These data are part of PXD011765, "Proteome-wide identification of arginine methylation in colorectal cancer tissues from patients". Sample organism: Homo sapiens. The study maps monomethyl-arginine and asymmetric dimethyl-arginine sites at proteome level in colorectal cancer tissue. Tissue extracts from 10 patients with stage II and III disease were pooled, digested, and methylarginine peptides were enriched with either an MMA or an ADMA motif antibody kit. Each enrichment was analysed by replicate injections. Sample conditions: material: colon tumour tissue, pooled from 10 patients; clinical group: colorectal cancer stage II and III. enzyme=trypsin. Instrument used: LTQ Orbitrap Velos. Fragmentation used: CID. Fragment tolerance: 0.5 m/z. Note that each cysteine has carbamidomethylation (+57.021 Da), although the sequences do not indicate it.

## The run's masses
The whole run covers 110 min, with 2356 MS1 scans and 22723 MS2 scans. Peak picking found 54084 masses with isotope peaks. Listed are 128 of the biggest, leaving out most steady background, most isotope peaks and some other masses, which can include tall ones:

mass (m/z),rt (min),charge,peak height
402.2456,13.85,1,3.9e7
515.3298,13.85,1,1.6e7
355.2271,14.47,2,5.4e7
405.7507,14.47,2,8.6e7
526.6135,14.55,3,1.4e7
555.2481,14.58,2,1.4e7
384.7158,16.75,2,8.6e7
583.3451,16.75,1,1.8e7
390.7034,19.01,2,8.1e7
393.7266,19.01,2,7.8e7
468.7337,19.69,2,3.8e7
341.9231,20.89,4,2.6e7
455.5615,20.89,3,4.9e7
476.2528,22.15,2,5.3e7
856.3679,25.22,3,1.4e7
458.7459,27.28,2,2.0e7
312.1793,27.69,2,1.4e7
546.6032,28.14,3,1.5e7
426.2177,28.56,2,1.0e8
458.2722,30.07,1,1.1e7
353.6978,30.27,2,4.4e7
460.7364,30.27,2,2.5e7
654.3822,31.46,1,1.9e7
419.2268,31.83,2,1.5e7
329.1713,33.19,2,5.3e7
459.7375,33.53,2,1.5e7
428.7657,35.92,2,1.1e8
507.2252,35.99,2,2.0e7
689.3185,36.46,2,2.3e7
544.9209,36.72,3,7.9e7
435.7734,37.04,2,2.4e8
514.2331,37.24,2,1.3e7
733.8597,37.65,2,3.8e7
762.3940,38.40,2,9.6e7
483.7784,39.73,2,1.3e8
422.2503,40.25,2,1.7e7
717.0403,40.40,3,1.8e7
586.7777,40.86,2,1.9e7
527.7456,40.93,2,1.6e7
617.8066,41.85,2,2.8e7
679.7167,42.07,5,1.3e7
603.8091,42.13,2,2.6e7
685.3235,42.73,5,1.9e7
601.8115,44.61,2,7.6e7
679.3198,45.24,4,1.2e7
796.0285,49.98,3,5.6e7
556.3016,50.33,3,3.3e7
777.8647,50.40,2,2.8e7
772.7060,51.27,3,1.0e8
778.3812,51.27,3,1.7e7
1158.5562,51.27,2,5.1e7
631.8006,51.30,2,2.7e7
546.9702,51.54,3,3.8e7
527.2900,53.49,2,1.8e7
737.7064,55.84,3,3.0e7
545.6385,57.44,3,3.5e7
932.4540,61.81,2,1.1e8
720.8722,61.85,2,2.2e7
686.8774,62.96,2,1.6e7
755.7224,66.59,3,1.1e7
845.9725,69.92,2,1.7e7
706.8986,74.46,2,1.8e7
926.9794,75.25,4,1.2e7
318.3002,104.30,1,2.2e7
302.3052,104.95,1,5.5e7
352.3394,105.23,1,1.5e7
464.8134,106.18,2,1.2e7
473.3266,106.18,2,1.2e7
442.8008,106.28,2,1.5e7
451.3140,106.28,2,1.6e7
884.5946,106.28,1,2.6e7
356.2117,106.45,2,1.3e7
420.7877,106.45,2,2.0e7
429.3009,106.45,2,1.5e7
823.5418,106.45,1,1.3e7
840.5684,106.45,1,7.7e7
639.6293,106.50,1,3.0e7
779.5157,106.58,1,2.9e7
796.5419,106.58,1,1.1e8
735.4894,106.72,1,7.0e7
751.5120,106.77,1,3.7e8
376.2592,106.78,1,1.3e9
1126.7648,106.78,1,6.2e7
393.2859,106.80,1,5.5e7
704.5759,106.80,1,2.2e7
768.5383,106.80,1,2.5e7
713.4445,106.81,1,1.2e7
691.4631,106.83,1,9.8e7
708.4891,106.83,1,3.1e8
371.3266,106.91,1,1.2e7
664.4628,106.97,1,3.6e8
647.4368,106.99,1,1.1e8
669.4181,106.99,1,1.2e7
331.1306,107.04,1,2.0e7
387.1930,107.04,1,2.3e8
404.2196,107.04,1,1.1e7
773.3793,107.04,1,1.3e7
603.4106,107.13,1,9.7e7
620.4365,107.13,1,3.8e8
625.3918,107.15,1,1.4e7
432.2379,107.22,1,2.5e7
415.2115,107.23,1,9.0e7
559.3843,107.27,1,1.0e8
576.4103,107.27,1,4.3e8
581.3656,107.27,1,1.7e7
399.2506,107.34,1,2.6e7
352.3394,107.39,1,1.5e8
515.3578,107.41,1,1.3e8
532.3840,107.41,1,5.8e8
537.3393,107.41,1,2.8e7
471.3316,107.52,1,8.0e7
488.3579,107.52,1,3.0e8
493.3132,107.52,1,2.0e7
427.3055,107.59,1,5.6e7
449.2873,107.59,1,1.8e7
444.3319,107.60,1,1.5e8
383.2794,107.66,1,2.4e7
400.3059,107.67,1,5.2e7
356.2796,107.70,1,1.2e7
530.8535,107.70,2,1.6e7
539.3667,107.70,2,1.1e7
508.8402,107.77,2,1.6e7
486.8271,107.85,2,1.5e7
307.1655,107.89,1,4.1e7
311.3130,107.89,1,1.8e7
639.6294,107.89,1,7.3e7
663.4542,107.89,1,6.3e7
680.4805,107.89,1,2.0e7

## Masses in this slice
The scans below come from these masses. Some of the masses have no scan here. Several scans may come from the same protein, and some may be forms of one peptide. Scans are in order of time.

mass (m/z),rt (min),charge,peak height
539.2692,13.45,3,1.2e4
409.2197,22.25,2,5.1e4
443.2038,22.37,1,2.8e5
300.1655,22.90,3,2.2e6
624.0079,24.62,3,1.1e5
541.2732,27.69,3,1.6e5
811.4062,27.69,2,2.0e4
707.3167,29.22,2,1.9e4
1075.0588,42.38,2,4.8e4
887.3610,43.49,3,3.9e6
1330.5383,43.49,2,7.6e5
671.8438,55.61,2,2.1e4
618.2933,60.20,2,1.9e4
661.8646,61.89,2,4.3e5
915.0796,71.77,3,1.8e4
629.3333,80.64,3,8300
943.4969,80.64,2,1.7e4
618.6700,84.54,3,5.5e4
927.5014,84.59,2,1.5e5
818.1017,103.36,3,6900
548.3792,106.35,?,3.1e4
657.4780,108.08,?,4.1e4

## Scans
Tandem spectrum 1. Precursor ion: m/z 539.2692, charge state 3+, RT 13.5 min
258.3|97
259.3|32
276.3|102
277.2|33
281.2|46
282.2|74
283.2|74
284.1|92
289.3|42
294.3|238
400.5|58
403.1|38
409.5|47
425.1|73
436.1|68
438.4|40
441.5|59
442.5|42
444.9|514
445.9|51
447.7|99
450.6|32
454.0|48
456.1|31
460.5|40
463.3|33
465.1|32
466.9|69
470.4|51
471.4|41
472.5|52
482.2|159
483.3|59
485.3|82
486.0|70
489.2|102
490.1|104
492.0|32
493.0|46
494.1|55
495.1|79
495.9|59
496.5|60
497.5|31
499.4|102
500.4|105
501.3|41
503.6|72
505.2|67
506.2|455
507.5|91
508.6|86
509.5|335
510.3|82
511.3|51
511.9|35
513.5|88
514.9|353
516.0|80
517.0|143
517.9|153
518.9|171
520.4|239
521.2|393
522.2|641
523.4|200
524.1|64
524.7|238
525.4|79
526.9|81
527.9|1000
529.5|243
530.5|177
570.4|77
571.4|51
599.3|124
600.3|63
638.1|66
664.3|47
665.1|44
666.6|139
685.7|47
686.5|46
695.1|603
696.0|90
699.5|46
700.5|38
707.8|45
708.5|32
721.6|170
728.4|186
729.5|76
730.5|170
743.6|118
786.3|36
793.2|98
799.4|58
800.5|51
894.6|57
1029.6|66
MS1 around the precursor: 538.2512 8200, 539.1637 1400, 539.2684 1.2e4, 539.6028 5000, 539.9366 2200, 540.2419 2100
Assigned peaks: y6^2+ (294.3), y9^2+ (444.9), b6 (470.4), y10-H2O^2+ (500.4), b11-H2O^2+ (506.2), y10^2+ (509.5), y16^3+ (520.4), b7 (599.3), b7 isotope (600.3), y14^2+ (666.6), y15^2+ (695.1), b16^2+ (721.6), b8 (728.4), b8 isotope (729.5)
ID: GR[Methyl]GGGAEEATEAGR[Methyl]GGR (85%)
From: Gamma-taxilin (TXLNG, Q9NUQ3)

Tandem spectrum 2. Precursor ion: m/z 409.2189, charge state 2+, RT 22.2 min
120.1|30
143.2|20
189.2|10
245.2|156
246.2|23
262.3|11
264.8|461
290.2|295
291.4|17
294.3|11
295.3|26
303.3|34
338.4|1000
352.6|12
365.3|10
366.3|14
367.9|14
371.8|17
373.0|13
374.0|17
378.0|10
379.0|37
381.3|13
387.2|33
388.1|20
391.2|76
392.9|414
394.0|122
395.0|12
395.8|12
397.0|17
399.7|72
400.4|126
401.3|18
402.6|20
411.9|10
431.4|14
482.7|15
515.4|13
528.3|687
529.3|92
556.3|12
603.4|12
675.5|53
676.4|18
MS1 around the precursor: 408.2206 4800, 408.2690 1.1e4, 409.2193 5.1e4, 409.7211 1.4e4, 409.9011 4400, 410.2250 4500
Assigned peaks: imm F (120.1), y2 (246.2), y5^2+ (264.8), b3 (290.2), y3 (303.3), y6^2+ (338.4), b4 (387.2), prec-H2O^2+ (400.4), y5 (528.3), y5 isotope (529.3), y6 (675.5), y6 isotope (676.4)
ID: AAFPQGGR[Methyl] (99%)
From: Cleavage and polyadenylation specificity factor subunit 6 (CPSF6, Q16630)

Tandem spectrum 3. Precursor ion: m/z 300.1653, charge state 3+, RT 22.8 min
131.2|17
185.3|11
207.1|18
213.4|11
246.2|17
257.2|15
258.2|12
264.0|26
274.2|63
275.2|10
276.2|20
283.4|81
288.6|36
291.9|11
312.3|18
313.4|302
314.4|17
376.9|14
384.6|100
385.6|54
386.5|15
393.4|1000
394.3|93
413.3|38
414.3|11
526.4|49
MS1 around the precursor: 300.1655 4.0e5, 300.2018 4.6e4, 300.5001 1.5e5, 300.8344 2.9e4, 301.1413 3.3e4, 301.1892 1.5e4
Assigned peaks: y4^2+ (264.0), b2 (274.2), y2 (276.2), y5^2+ (313.4), y6-H2O^2+ (384.6), y6^2+ (393.4), y3 (413.3), y3 isotope (414.3), y4 (526.4)
ID: LCVLHEK (90%)
From: Albumin (ALB, P02769, Bos taurus), a common contaminant

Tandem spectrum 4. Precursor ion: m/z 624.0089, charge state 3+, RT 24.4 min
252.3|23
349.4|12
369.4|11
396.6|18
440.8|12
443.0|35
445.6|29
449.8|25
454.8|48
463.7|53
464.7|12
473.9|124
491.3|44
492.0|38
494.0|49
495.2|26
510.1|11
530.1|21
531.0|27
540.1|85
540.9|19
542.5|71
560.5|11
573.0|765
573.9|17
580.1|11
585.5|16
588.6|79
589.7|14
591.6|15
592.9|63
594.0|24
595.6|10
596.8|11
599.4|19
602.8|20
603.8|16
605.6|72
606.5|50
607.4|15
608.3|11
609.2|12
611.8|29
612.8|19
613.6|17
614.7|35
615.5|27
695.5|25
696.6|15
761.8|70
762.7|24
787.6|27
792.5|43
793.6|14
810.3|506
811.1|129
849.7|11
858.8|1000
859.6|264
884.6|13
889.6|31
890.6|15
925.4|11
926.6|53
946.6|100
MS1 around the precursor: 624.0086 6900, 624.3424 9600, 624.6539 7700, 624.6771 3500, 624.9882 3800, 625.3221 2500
Assigned peaks: b10^2+ (443.0), b11^2+ (491.3), y10^2+ (494.0), b12^2+ (540.1), y11^2+ (542.5), y18^3+ (573.0), b13^2+ (588.6), y7 (695.5), y7 isotope (696.6), b9 (787.6), y8 (792.5), y8 isotope (793.6), y17^2+ (810.3), y18^2+ (858.8), y9 (889.6), y9 isotope (890.6)
ID: GPPPPGR[Methyl]GGPPPPPPPATGR (90%)
From: Actin nucleation-promoting factor WAS (WAS, P42768)

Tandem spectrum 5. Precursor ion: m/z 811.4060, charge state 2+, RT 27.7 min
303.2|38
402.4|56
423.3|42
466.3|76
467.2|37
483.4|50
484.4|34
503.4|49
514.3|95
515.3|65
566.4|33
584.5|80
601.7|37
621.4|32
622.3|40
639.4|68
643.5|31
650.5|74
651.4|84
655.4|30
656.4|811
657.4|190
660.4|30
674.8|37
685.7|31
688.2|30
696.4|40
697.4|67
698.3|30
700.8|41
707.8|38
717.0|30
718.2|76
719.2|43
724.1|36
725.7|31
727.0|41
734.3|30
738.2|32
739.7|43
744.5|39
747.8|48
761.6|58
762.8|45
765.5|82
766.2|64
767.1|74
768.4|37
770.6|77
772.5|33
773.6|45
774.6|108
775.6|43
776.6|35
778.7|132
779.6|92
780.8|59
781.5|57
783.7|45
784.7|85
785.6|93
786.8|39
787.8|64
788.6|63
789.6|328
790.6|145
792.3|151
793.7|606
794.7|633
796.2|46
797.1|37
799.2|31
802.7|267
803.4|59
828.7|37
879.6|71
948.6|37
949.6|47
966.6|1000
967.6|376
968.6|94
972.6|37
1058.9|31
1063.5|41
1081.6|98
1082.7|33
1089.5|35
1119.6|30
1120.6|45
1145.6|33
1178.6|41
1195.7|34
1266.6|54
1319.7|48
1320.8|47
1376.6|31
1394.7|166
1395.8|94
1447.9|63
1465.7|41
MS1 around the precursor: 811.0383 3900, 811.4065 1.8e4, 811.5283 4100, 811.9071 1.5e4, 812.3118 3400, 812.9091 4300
Assigned peaks: y3 (303.2), y4 (402.4), y5 (503.4), b7-NH3 (639.4), y6 (650.5), b13-H2O^2+ (651.4), b7 (656.4), b7 isotope (657.4), prec-H2O^2+ (802.7), y8 (879.6), y9-H2O (948.6), y9-NH3 (949.6), y9 (966.6), y9 isotope (967.6), b10 (972.6), y10-H2O (1063.5), y10 (1081.6), y10 isotope (1082.7), b11 (1119.6), y11-NH3 (1178.6), y12 (1266.6), y14 (1394.7), y14 isotope (1395.8), b15 (1447.9)
ID: GR[Methyl]GAANDSTQFTVAGR (99%)
From: Supervillin (SVIL, O95425)

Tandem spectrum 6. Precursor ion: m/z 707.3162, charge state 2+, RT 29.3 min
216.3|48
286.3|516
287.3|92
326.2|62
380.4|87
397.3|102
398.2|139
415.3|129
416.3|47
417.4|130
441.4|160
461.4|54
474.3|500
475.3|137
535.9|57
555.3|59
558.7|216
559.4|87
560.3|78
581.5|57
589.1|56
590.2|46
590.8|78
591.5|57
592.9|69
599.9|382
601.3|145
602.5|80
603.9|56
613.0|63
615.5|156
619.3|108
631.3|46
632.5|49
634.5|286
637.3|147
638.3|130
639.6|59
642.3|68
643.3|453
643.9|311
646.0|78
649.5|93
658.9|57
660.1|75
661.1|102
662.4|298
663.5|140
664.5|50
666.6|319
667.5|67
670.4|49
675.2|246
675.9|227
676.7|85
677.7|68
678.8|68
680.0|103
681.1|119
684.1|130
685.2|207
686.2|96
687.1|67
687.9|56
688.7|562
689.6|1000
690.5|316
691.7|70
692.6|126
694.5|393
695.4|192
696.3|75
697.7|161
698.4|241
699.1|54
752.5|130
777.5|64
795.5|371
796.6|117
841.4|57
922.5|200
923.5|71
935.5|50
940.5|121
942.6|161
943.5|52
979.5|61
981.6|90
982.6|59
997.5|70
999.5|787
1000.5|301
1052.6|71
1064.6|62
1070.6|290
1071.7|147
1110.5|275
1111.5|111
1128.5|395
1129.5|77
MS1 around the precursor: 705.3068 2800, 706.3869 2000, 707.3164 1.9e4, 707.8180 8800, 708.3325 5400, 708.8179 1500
Assigned peaks: b3 (216.3), y2 (286.3), b4-H2O (326.2), b5-H2O (397.3), b5-NH3 (398.2), b5 (415.3), b5 isotope (416.3), y3 (417.4), y4 (474.3), y4 isotope (475.3), y10^2+ (535.9), y11^2+ (599.9), b7-H2O (601.3), b7 (619.3), y5 (637.3), y12^2+ (643.3), y6 (694.5), y6 isotope (695.4), prec-H2O^2+ (698.4), y7 (795.5), y7 isotope (796.6), b10-H2O (922.5), b10 (940.5), y8 (942.6), y8 isotope (943.5), b11-H2O (979.5), b11 (997.5), y9 (999.5), y9 isotope (1000.5), y10-H2O (1052.6), y10 (1070.6), y10 isotope (1071.7), b12-H2O (1110.5), b12 (1128.5), b12 isotope (1129.5)
ID: GASQAGM[Oxidation]TGYGMPR[Methyl] (99%)
From: Transgelin-2 (TAGLN2, P37802) (or a close relative)

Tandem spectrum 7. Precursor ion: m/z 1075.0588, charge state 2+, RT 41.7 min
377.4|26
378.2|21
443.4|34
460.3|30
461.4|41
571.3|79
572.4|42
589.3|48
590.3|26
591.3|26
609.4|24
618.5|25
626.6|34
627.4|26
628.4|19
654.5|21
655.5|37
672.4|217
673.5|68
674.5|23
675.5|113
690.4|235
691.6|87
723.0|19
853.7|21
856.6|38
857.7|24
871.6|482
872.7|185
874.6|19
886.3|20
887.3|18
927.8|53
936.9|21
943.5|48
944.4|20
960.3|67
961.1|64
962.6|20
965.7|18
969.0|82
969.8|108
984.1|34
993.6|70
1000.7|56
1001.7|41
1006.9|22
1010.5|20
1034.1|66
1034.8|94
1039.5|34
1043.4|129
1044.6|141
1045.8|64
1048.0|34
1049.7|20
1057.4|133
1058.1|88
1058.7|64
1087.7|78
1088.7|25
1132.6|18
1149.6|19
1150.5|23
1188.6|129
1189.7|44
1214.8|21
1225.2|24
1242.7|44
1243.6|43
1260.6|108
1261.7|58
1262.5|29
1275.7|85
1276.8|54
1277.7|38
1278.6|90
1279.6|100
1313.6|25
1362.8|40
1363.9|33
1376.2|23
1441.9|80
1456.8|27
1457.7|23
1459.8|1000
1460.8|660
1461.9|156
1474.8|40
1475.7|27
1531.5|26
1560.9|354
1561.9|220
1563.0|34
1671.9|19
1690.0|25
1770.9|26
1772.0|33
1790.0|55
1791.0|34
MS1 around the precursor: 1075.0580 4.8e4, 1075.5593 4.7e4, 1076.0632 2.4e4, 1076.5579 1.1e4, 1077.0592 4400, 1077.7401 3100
Assigned peaks: no ion series assigned
ID: unassigned

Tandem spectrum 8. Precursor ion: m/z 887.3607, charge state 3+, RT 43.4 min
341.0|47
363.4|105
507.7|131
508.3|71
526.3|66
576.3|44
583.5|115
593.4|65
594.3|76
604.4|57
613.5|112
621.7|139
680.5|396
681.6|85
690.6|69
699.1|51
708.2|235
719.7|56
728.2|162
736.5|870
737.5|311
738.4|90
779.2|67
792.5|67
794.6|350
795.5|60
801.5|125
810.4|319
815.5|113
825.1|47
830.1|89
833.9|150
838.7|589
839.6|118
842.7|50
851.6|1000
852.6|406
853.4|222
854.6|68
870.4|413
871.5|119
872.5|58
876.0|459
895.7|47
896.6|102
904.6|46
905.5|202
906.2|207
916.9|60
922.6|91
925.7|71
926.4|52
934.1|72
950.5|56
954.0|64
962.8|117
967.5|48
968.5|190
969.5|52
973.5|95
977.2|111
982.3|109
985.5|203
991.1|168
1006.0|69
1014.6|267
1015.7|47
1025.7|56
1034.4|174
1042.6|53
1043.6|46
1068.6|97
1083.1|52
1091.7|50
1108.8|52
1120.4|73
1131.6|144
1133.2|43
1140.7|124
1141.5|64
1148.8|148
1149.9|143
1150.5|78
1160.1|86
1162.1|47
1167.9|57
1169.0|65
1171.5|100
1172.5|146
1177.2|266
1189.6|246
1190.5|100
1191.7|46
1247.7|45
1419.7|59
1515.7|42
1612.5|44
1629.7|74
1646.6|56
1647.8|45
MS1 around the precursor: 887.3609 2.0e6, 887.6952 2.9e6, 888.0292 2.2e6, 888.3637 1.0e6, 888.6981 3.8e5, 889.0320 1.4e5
Assigned peaks: y6^2+ (341.0), y3 (363.4), y4 (526.3), b7-H2O (576.3), y5 (583.5), y12^2+ (593.4), b7 (594.3), y6 (680.5), y6 isotope (681.6), y15^2+ (708.2), y16^2+ (736.5), y7 (737.5), y8 (794.6), y8 isotope (795.5), y18^2+ (838.7), y9 (851.6), y9 isotope (852.6), y19^2+ (895.7), b20-H2O^2+ (896.6), b20^2+ (905.5), b21^2+ (934.1), b22^2+ (962.8), b11-H2O (967.5), y20^2+ (977.2), b11 (985.5), b23^2+ (991.1), y10 (1014.6), y10 isotope (1015.7), y22^2+ (1034.4), b12 (1042.6), y23^2+ (1091.7), b26-H2O^2+ (1140.7), y25^2+ (1148.8), b13-NH3 (1172.5), y26^2+ (1177.2), b13 (1189.6), b13 isotope (1190.5), b18-NH3 (1515.7), b19 (1646.6), b19 isotope (1647.8)
ID: GSYGGGDGGYNGFGGDGGNYGGGPGYSSR[Methyl] (99%)
From: Heterogeneous nuclear ribonucleoprotein A3 (HNRNPA3, P51991)

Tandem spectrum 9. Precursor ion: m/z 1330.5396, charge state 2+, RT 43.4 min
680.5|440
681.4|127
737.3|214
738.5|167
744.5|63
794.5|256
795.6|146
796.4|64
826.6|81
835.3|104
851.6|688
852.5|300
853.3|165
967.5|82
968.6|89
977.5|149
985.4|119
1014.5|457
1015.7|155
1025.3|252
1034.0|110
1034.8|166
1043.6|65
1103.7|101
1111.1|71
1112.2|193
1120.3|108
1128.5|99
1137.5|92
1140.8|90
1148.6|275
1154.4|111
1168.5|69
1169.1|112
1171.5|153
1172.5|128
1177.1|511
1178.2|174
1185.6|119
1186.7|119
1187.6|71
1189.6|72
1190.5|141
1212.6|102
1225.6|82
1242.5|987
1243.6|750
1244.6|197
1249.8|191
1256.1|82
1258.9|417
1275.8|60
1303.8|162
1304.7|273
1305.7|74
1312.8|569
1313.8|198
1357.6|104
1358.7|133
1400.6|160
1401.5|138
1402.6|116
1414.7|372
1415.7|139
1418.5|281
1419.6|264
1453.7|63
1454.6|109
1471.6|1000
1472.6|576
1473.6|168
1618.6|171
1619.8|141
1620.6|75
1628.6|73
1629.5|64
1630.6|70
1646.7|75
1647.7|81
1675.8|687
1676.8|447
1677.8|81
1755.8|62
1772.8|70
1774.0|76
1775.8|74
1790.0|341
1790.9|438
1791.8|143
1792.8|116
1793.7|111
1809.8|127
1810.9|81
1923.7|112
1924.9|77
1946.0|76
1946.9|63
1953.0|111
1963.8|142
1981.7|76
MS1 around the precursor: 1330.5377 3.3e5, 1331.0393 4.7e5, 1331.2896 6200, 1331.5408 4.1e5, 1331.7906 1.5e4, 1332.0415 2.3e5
The same neutral mass as scan 8, in a different charge state and at about the same time. Recurring here: that scan's b19, y6, y7, y8, y9, y10, y25^2+ and y26^2+.
Assigned peaks: y6 (680.5), y6 isotope (681.4), y7 (737.3), y8 (794.5), y8 isotope (795.6), y9 (851.6), y9 isotope (852.5), b11-H2O (967.5), b11 (985.4), y10 (1014.5), y10 isotope (1015.7), y24-H2O^2+ (1111.1), y24^2+ (1120.3), y11 (1128.5), y25^2+ (1148.6), b13-H2O (1171.5), y26^2+ (1177.1), y12 (1185.6), b13 (1189.6), y13-NH3 (1225.6), y13 (1242.5), y13 isotope (1243.6), y27^2+ (1258.9), y14 (1357.6), b16-H2O (1400.6), b16-H2O isotope (1401.5), y15 (1414.7), y15 isotope (1415.7), b16 (1418.5), b16 isotope (1419.6), y16-H2O (1453.7), y16-NH3 (1454.6), y16 (1471.6), y16 isotope (1472.6), y17 (1618.6), y17 isotope (1619.8), b19-H2O (1628.6), b19 (1646.7), b19 isotope (1647.7), y18 (1675.8), y18 isotope (1676.8), y19-NH3 (1772.8), y19 (1790.0), y19 isotope (1790.9), b20 (1809.8), b20 isotope (1810.9), b22 (1923.7), b22 isotope (1924.9), y20 (1953.0), b23-NH3 (1963.8)
ID: GSYGGGDGGYNGFGGDGGNYGGGPGYSSR[Methyl] (99%)
From: Heterogeneous nuclear ribonucleoprotein A3 (HNRNPA3, P51991)

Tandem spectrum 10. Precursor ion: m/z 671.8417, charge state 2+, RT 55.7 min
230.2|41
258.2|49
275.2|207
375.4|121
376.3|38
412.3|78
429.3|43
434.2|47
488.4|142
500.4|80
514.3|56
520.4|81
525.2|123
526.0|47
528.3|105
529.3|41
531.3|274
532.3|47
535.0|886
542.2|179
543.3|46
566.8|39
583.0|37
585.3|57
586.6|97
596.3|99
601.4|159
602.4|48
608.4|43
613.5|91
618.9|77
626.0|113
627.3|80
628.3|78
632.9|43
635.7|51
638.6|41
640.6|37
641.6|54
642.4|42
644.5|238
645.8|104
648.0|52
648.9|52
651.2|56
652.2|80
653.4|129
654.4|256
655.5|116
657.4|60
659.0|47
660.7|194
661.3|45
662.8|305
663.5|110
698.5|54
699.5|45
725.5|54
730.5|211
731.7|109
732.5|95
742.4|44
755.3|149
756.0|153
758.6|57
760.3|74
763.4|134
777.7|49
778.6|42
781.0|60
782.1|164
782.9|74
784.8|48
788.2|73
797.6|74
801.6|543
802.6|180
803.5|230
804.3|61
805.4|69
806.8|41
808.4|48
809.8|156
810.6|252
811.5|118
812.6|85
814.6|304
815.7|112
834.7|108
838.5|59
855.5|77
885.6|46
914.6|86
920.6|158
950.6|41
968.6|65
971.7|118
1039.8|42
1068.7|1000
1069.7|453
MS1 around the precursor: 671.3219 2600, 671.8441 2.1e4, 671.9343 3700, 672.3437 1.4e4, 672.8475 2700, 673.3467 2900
Assigned peaks: b2-NH3 (258.2), b2 (275.2), y3 (375.4), y3 isotope (376.3), b4 (429.3), y4 (488.4), a5 (514.3), y10^2+ (535.0), b5 (542.2), b5 isotope (543.3), a6 (585.3), b6-NH3 (596.3), y5 (601.4), y5 isotope (602.4), b6 (613.5), prec-H2O^2+ (662.8), y6 (730.5), y6 isotope (731.7), b7 (742.4), y7 (801.6), y7 isotope (802.6), b8-NH3 (838.5), b8 (855.5), y8 (914.6), b9-H2O (950.6), b9 (968.6), y9 (971.7), y10 (1068.7), y10 isotope (1069.7)
ID: CNPGLAEIIAER (99%)
From: Glycogen phosphorylase, muscle form (PYGM, P00489, Oryctolagus cuniculus), a common contaminant

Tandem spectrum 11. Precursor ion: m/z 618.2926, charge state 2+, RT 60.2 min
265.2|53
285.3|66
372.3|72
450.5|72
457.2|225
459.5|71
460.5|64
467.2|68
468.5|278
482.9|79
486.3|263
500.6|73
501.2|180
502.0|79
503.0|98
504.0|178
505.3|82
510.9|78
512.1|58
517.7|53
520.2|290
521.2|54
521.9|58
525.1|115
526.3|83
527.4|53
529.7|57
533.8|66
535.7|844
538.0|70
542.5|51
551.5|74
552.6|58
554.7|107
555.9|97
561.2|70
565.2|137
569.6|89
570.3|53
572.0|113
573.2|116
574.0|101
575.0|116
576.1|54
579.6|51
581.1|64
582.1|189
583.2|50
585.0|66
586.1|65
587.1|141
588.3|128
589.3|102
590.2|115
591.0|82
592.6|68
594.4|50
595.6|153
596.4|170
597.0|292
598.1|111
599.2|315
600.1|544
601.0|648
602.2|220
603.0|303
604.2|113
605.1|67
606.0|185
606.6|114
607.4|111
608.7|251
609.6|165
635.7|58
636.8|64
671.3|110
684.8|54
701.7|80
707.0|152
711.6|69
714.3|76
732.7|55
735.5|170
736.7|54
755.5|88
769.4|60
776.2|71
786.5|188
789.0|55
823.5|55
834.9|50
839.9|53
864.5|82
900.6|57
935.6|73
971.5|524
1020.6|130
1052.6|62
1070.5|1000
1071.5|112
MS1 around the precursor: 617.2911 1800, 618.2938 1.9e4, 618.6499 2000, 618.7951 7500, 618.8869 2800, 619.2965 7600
Assigned peaks: no ion series assigned
ID: no peptide assigned

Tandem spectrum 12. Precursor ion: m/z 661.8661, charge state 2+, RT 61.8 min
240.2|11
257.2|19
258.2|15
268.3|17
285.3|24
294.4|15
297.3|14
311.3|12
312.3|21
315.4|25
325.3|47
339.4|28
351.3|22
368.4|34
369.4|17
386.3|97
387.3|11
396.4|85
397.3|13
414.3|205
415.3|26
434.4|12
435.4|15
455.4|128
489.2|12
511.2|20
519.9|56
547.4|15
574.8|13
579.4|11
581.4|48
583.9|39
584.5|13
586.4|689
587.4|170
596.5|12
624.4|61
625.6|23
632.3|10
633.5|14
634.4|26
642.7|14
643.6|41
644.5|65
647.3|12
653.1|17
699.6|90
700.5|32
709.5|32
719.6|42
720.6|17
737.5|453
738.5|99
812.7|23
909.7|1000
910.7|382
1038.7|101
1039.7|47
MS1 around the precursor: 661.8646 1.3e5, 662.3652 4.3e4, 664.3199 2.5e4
Assigned peaks: a5 (386.3), b5-H2O (396.4), b5-H2O isotope (397.3), b5 (414.3), b5 isotope (415.3), y7^2+ (455.4), y8^2+ (519.9), y10^2+ (583.9), y4 (586.4), y4 isotope (587.4), b7 (624.4), b7 isotope (625.6), y5 (699.6), y5 isotope (700.5), a8 (709.5), b8-H2O (719.6), b8-H2O isotope (720.6), b8 (737.5), b8 isotope (738.5), y6 (812.7), y7 (909.7), y7 isotope (910.7), y8 (1038.7), y8 isotope (1039.7)
ID: GVGAEPLLPWNR[Methyl] (99%)
From: 5'-3' exoribonuclease 2 (XRN2, Q9H0D6)

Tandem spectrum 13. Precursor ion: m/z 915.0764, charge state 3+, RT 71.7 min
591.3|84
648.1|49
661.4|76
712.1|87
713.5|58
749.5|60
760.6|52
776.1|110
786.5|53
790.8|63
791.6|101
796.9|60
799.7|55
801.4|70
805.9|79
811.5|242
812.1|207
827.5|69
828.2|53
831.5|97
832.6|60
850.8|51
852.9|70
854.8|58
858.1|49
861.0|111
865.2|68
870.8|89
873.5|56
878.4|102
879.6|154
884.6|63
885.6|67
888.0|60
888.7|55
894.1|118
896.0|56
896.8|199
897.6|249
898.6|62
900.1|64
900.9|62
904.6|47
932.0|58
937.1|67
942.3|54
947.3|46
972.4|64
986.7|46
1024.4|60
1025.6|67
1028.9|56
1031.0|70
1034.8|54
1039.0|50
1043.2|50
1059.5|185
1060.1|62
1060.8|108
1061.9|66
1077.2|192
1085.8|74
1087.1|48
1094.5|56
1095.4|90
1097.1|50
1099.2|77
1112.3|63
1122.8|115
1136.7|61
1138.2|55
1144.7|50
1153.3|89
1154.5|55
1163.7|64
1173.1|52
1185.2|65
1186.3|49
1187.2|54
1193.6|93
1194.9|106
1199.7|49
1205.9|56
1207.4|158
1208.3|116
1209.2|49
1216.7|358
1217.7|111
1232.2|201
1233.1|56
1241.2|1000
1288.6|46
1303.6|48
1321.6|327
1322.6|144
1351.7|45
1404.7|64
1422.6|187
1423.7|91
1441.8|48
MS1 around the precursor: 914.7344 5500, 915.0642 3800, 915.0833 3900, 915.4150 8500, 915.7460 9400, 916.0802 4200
Assigned peaks: y5 or b5 (591.3), b13^2+ (712.1), y7 (749.5), y8 (878.4), y9 (1025.6), b20^2+ (1077.2), b9 (1094.5), y10 (1153.3), y10 isotope (1154.5), b10 (1193.6), b23-H2O^2+ (1232.2), b23^2+ (1241.2), y12 (1321.6), y12 isotope (1322.6), b12 (1351.7), b13 (1422.6), b13 isotope (1423.7)
ID: EFQDAPYNEVTGAPAQFEGTEQAPF (90%)
From: Death-inducer obliterator 1 (DIDO1, Q9BTC0)

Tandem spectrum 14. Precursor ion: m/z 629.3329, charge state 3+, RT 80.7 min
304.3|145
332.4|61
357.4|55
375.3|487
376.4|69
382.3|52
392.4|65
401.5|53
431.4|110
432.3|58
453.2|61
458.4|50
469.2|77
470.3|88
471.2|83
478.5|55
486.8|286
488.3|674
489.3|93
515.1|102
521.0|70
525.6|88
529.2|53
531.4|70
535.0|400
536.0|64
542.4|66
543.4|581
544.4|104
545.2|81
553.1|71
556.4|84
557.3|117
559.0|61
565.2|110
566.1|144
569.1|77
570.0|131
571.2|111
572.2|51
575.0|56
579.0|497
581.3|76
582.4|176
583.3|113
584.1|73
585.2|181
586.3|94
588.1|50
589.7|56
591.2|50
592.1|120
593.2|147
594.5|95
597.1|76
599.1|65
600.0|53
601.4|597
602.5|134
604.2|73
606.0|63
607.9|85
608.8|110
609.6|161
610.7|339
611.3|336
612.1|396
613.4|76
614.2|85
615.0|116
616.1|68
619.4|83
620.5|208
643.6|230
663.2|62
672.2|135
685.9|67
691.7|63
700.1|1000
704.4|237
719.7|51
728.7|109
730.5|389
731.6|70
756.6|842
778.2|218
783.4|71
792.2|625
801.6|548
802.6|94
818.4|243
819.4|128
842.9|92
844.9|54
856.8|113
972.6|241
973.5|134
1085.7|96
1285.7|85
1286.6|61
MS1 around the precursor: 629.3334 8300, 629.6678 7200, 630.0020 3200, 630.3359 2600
Compared with scan 10, the neutral mass is about 543.31 Da heavier. Shared peaks include that scan's y3, y4, y5, y6, y7 and y10^2+. Shifted by that mass: that scan's b2 to 818.4 (b6 here), b4 to 972.6 (b8 here), b5 to 1085.7 (b9 here), b7 to 1285.7 (b11 here).
Assigned peaks: y2 (304.3), b2 (332.4), y3 (375.3), y3 isotope (376.4), b3 (431.4), y4 (488.3), y4 isotope (489.3), y10^2+ (535.0), b9^2+ (543.4), b10-H2O^2+ (570.0), b10^2+ (579.0), y11^2+ (592.1), y5 (601.4), y5 isotope (602.5), b11^2+ (643.6), y12^2+ (672.2), b12^2+ (700.1), b5 (704.4), y13^2+ (728.7), y6 (730.5), y6 isotope (731.6), b13^2+ (756.6), y14^2+ (778.2), b14^2+ (792.2), y7 (801.6), y7 isotope (802.6), b6 (818.4), b6 isotope (819.4), b15^2+ (856.8), b8 (972.6), b8 isotope (973.5), b9 (1085.7), b11 (1285.7), b11 isotope (1286.6)
ID: W[Dioxidation]LVLCNPGLAEIIAER (85%)
From: Glycogen phosphorylase, muscle form (PYGM, P00489, Oryctolagus cuniculus), a common contaminant

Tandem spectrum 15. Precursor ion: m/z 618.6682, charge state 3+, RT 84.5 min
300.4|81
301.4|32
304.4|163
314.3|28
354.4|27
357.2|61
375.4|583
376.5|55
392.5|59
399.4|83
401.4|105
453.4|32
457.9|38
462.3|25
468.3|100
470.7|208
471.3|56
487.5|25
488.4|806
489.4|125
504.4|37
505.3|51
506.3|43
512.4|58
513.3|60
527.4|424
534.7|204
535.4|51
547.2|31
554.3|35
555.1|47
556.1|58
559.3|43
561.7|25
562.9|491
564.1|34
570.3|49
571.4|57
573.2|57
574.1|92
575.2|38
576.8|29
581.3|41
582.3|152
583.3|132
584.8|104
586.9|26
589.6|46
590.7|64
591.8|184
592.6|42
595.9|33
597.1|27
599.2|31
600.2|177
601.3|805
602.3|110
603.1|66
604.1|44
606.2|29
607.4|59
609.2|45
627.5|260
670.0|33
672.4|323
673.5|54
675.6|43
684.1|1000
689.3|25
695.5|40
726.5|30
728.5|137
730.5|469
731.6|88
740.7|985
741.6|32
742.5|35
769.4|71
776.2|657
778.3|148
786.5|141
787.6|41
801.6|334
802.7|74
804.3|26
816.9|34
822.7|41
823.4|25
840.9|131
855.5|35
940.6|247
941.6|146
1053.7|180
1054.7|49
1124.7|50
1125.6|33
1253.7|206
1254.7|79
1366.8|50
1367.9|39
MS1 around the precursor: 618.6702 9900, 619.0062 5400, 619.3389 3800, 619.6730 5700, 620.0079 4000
Against scan 14, this peptide measures about 31.99 Da lighter. The peaks in common include that scan's y4, y5, y6, y7, y10^2+, y11^2+, y13^2+ and y14^2+. Shifted by that mass: that scan's b2 to 300.4, b3 to 399.4, b5 to 672.4, b6 to 786.5, b8 to 940.6.
Assigned peaks: b2 (300.4), y2 (304.4), y3-H2O (357.2), y3 (375.4), y3 isotope (376.5), b3 (399.4), y7^2+ (401.4), y8^2+ (457.9), b8^2+ (470.7), y4 (488.4), y4 isotope (489.4), b4 (512.4), b9^2+ (527.4), y10^2+ (534.7), b10^2+ (562.9), y11^2+ (591.8), y5 (601.3), y5 isotope (602.3), b11^2+ (627.5), b5 (672.4), b5 isotope (673.5), b12^2+ (684.1), y13^2+ (728.5), y6 (730.5), y6 isotope (731.6), b13^2+ (740.7), b14^2+ (776.2), y14^2+ (778.3), b6 (786.5), b6 isotope (787.6), y7 (801.6), y7 isotope (802.7), b15^2+ (840.9), b8 (940.6), b8 isotope (941.6), b9 (1053.7), b9 isotope (1054.7), b10 (1124.7), b10 isotope (1125.6), b11 (1253.7), b11 isotope (1254.7), b12 (1366.8), b12 isotope (1367.9)
ID: WLVLCNPGLAEIIAER (99%)
From: Glycogen phosphorylase, muscle form (PYGM, P00489, Oryctolagus cuniculus), a common contaminant

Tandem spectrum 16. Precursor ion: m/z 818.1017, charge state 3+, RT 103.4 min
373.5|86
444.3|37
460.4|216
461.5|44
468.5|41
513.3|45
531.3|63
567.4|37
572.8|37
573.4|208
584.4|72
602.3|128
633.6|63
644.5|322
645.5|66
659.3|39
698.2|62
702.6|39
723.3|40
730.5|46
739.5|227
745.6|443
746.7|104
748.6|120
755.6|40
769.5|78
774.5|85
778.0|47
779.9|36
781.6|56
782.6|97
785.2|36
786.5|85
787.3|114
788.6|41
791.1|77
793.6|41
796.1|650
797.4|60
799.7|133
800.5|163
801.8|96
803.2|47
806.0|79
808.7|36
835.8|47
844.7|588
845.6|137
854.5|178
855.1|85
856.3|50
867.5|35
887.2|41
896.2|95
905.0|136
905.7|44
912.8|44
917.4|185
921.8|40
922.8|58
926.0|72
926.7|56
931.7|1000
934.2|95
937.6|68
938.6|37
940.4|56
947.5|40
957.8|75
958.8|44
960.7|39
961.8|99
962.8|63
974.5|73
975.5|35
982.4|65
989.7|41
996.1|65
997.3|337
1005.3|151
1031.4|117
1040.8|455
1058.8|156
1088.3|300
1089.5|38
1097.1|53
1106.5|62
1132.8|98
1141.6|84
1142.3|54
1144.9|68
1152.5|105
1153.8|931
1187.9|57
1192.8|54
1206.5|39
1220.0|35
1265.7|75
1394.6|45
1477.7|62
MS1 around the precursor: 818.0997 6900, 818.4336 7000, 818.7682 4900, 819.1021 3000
Assigned peaks: y3 or y7^2+ (373.5), b5 (444.3), y4 (460.4), y4 isotope (461.5), b6-H2O (513.3), b6 (531.3), y5 (573.4), b7-H2O (584.4), b7 (602.3), y6 (644.5), y6 isotope (645.5), b8 (659.3), b16-H2O^2+ (739.5), y7 (745.6), y7 isotope (746.7), b16^2+ (748.6), b9 (774.5), b17-H2O^2+ (796.1), y8 (844.7), y8 isotope (845.6), b18^2+ (854.5), b19-H2O^2+ (896.2), b19^2+ (905.0), y18^2+ (926.0), b20-H2O^2+ (931.7), b10 (937.6), b10 isotope (938.6), y9 (957.8), y9 isotope (958.8), y19^2+ (961.8), b21^2+ (997.3), y20^2+ (1005.3), y21^2+ or b22^2+ (1040.8), y10 (1058.8), b23-H2O^2+ (1088.3), y23-H2O^2+ (1132.8), y23^2+ (1141.6), b13 (1152.5), b24^2+ (1153.8), y11 (1187.9), b14 (1265.7), b15 (1394.6)
ID: AVSDASAGDYGSAIETLVTAISLIK (99%)
From: Cleavage and polyadenylation specificity factor subunit 6 (CPSF6, Q16630)

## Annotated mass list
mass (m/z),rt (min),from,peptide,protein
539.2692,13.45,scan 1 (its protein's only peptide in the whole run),GR[Methyl]GGGAEEATEAGR[Methyl]GGR,TXLNG (rests on one peptide)
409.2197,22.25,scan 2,AAFPQGGR[Methyl],CPSF6
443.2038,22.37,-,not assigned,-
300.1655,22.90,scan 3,LCVLHEK,"ALB of Bos taurus, a contaminant"
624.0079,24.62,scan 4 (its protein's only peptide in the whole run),GPPPPGR[Methyl]GGPPPPPPPATGR,WAS (rests on one peptide)
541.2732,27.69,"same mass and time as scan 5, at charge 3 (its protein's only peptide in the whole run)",GR[Methyl]GAANDSTQFTVAGR,SVIL (rests on one peptide)
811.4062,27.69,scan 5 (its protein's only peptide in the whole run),GR[Methyl]GAANDSTQFTVAGR,SVIL (rests on one peptide)
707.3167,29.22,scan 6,GASQAGM[Oxidation]TGYGMPR[Methyl],TAGLN2 (or a close relative)
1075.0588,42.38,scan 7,not assigned,-
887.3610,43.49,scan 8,GSYGGGDGGYNGFGGDGGNYGGGPGYSSR[Methyl],HNRNPA3
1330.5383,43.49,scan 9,GSYGGGDGGYNGFGGDGGNYGGGPGYSSR[Methyl],HNRNPA3
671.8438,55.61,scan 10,CNPGLAEIIAER,"PYGM of Oryctolagus cuniculus, a contaminant"
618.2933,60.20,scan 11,not assigned,-
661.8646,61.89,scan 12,GVGAEPLLPWNR[Methyl],XRN2
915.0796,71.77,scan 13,EFQDAPYNEVTGAPAQFEGTEQAPF,DIDO1
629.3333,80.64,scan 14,W[Dioxidation]LVLCNPGLAEIIAER,"PYGM of Oryctolagus cuniculus, a contaminant"
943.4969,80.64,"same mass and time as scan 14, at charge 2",W[Dioxidation]LVLCNPGLAEIIAER,"PYGM of Oryctolagus cuniculus, a contaminant"
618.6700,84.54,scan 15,WLVLCNPGLAEIIAER,"PYGM of Oryctolagus cuniculus, a contaminant"
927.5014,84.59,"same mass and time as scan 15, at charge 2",WLVLCNPGLAEIIAER,"PYGM of Oryctolagus cuniculus, a contaminant"
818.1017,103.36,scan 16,AVSDASAGDYGSAIETLVTAISLIK,CPSF6
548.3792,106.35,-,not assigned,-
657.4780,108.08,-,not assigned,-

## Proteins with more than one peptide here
- Scans 2 and 16: 2 peptides of Cleavage and polyadenylation specificity factor subunit 6 (CPSF6, Q16630). These scans cover residues 195-202 and 432-456 of its 551 residues.
- Scans 10, 14 and 15: 2 peptides of Glycogen phosphorylase, muscle form (PYGM, P00489, Oryctolagus cuniculus), a common contaminant. These scans cover residues 492-507 of its 843 residues.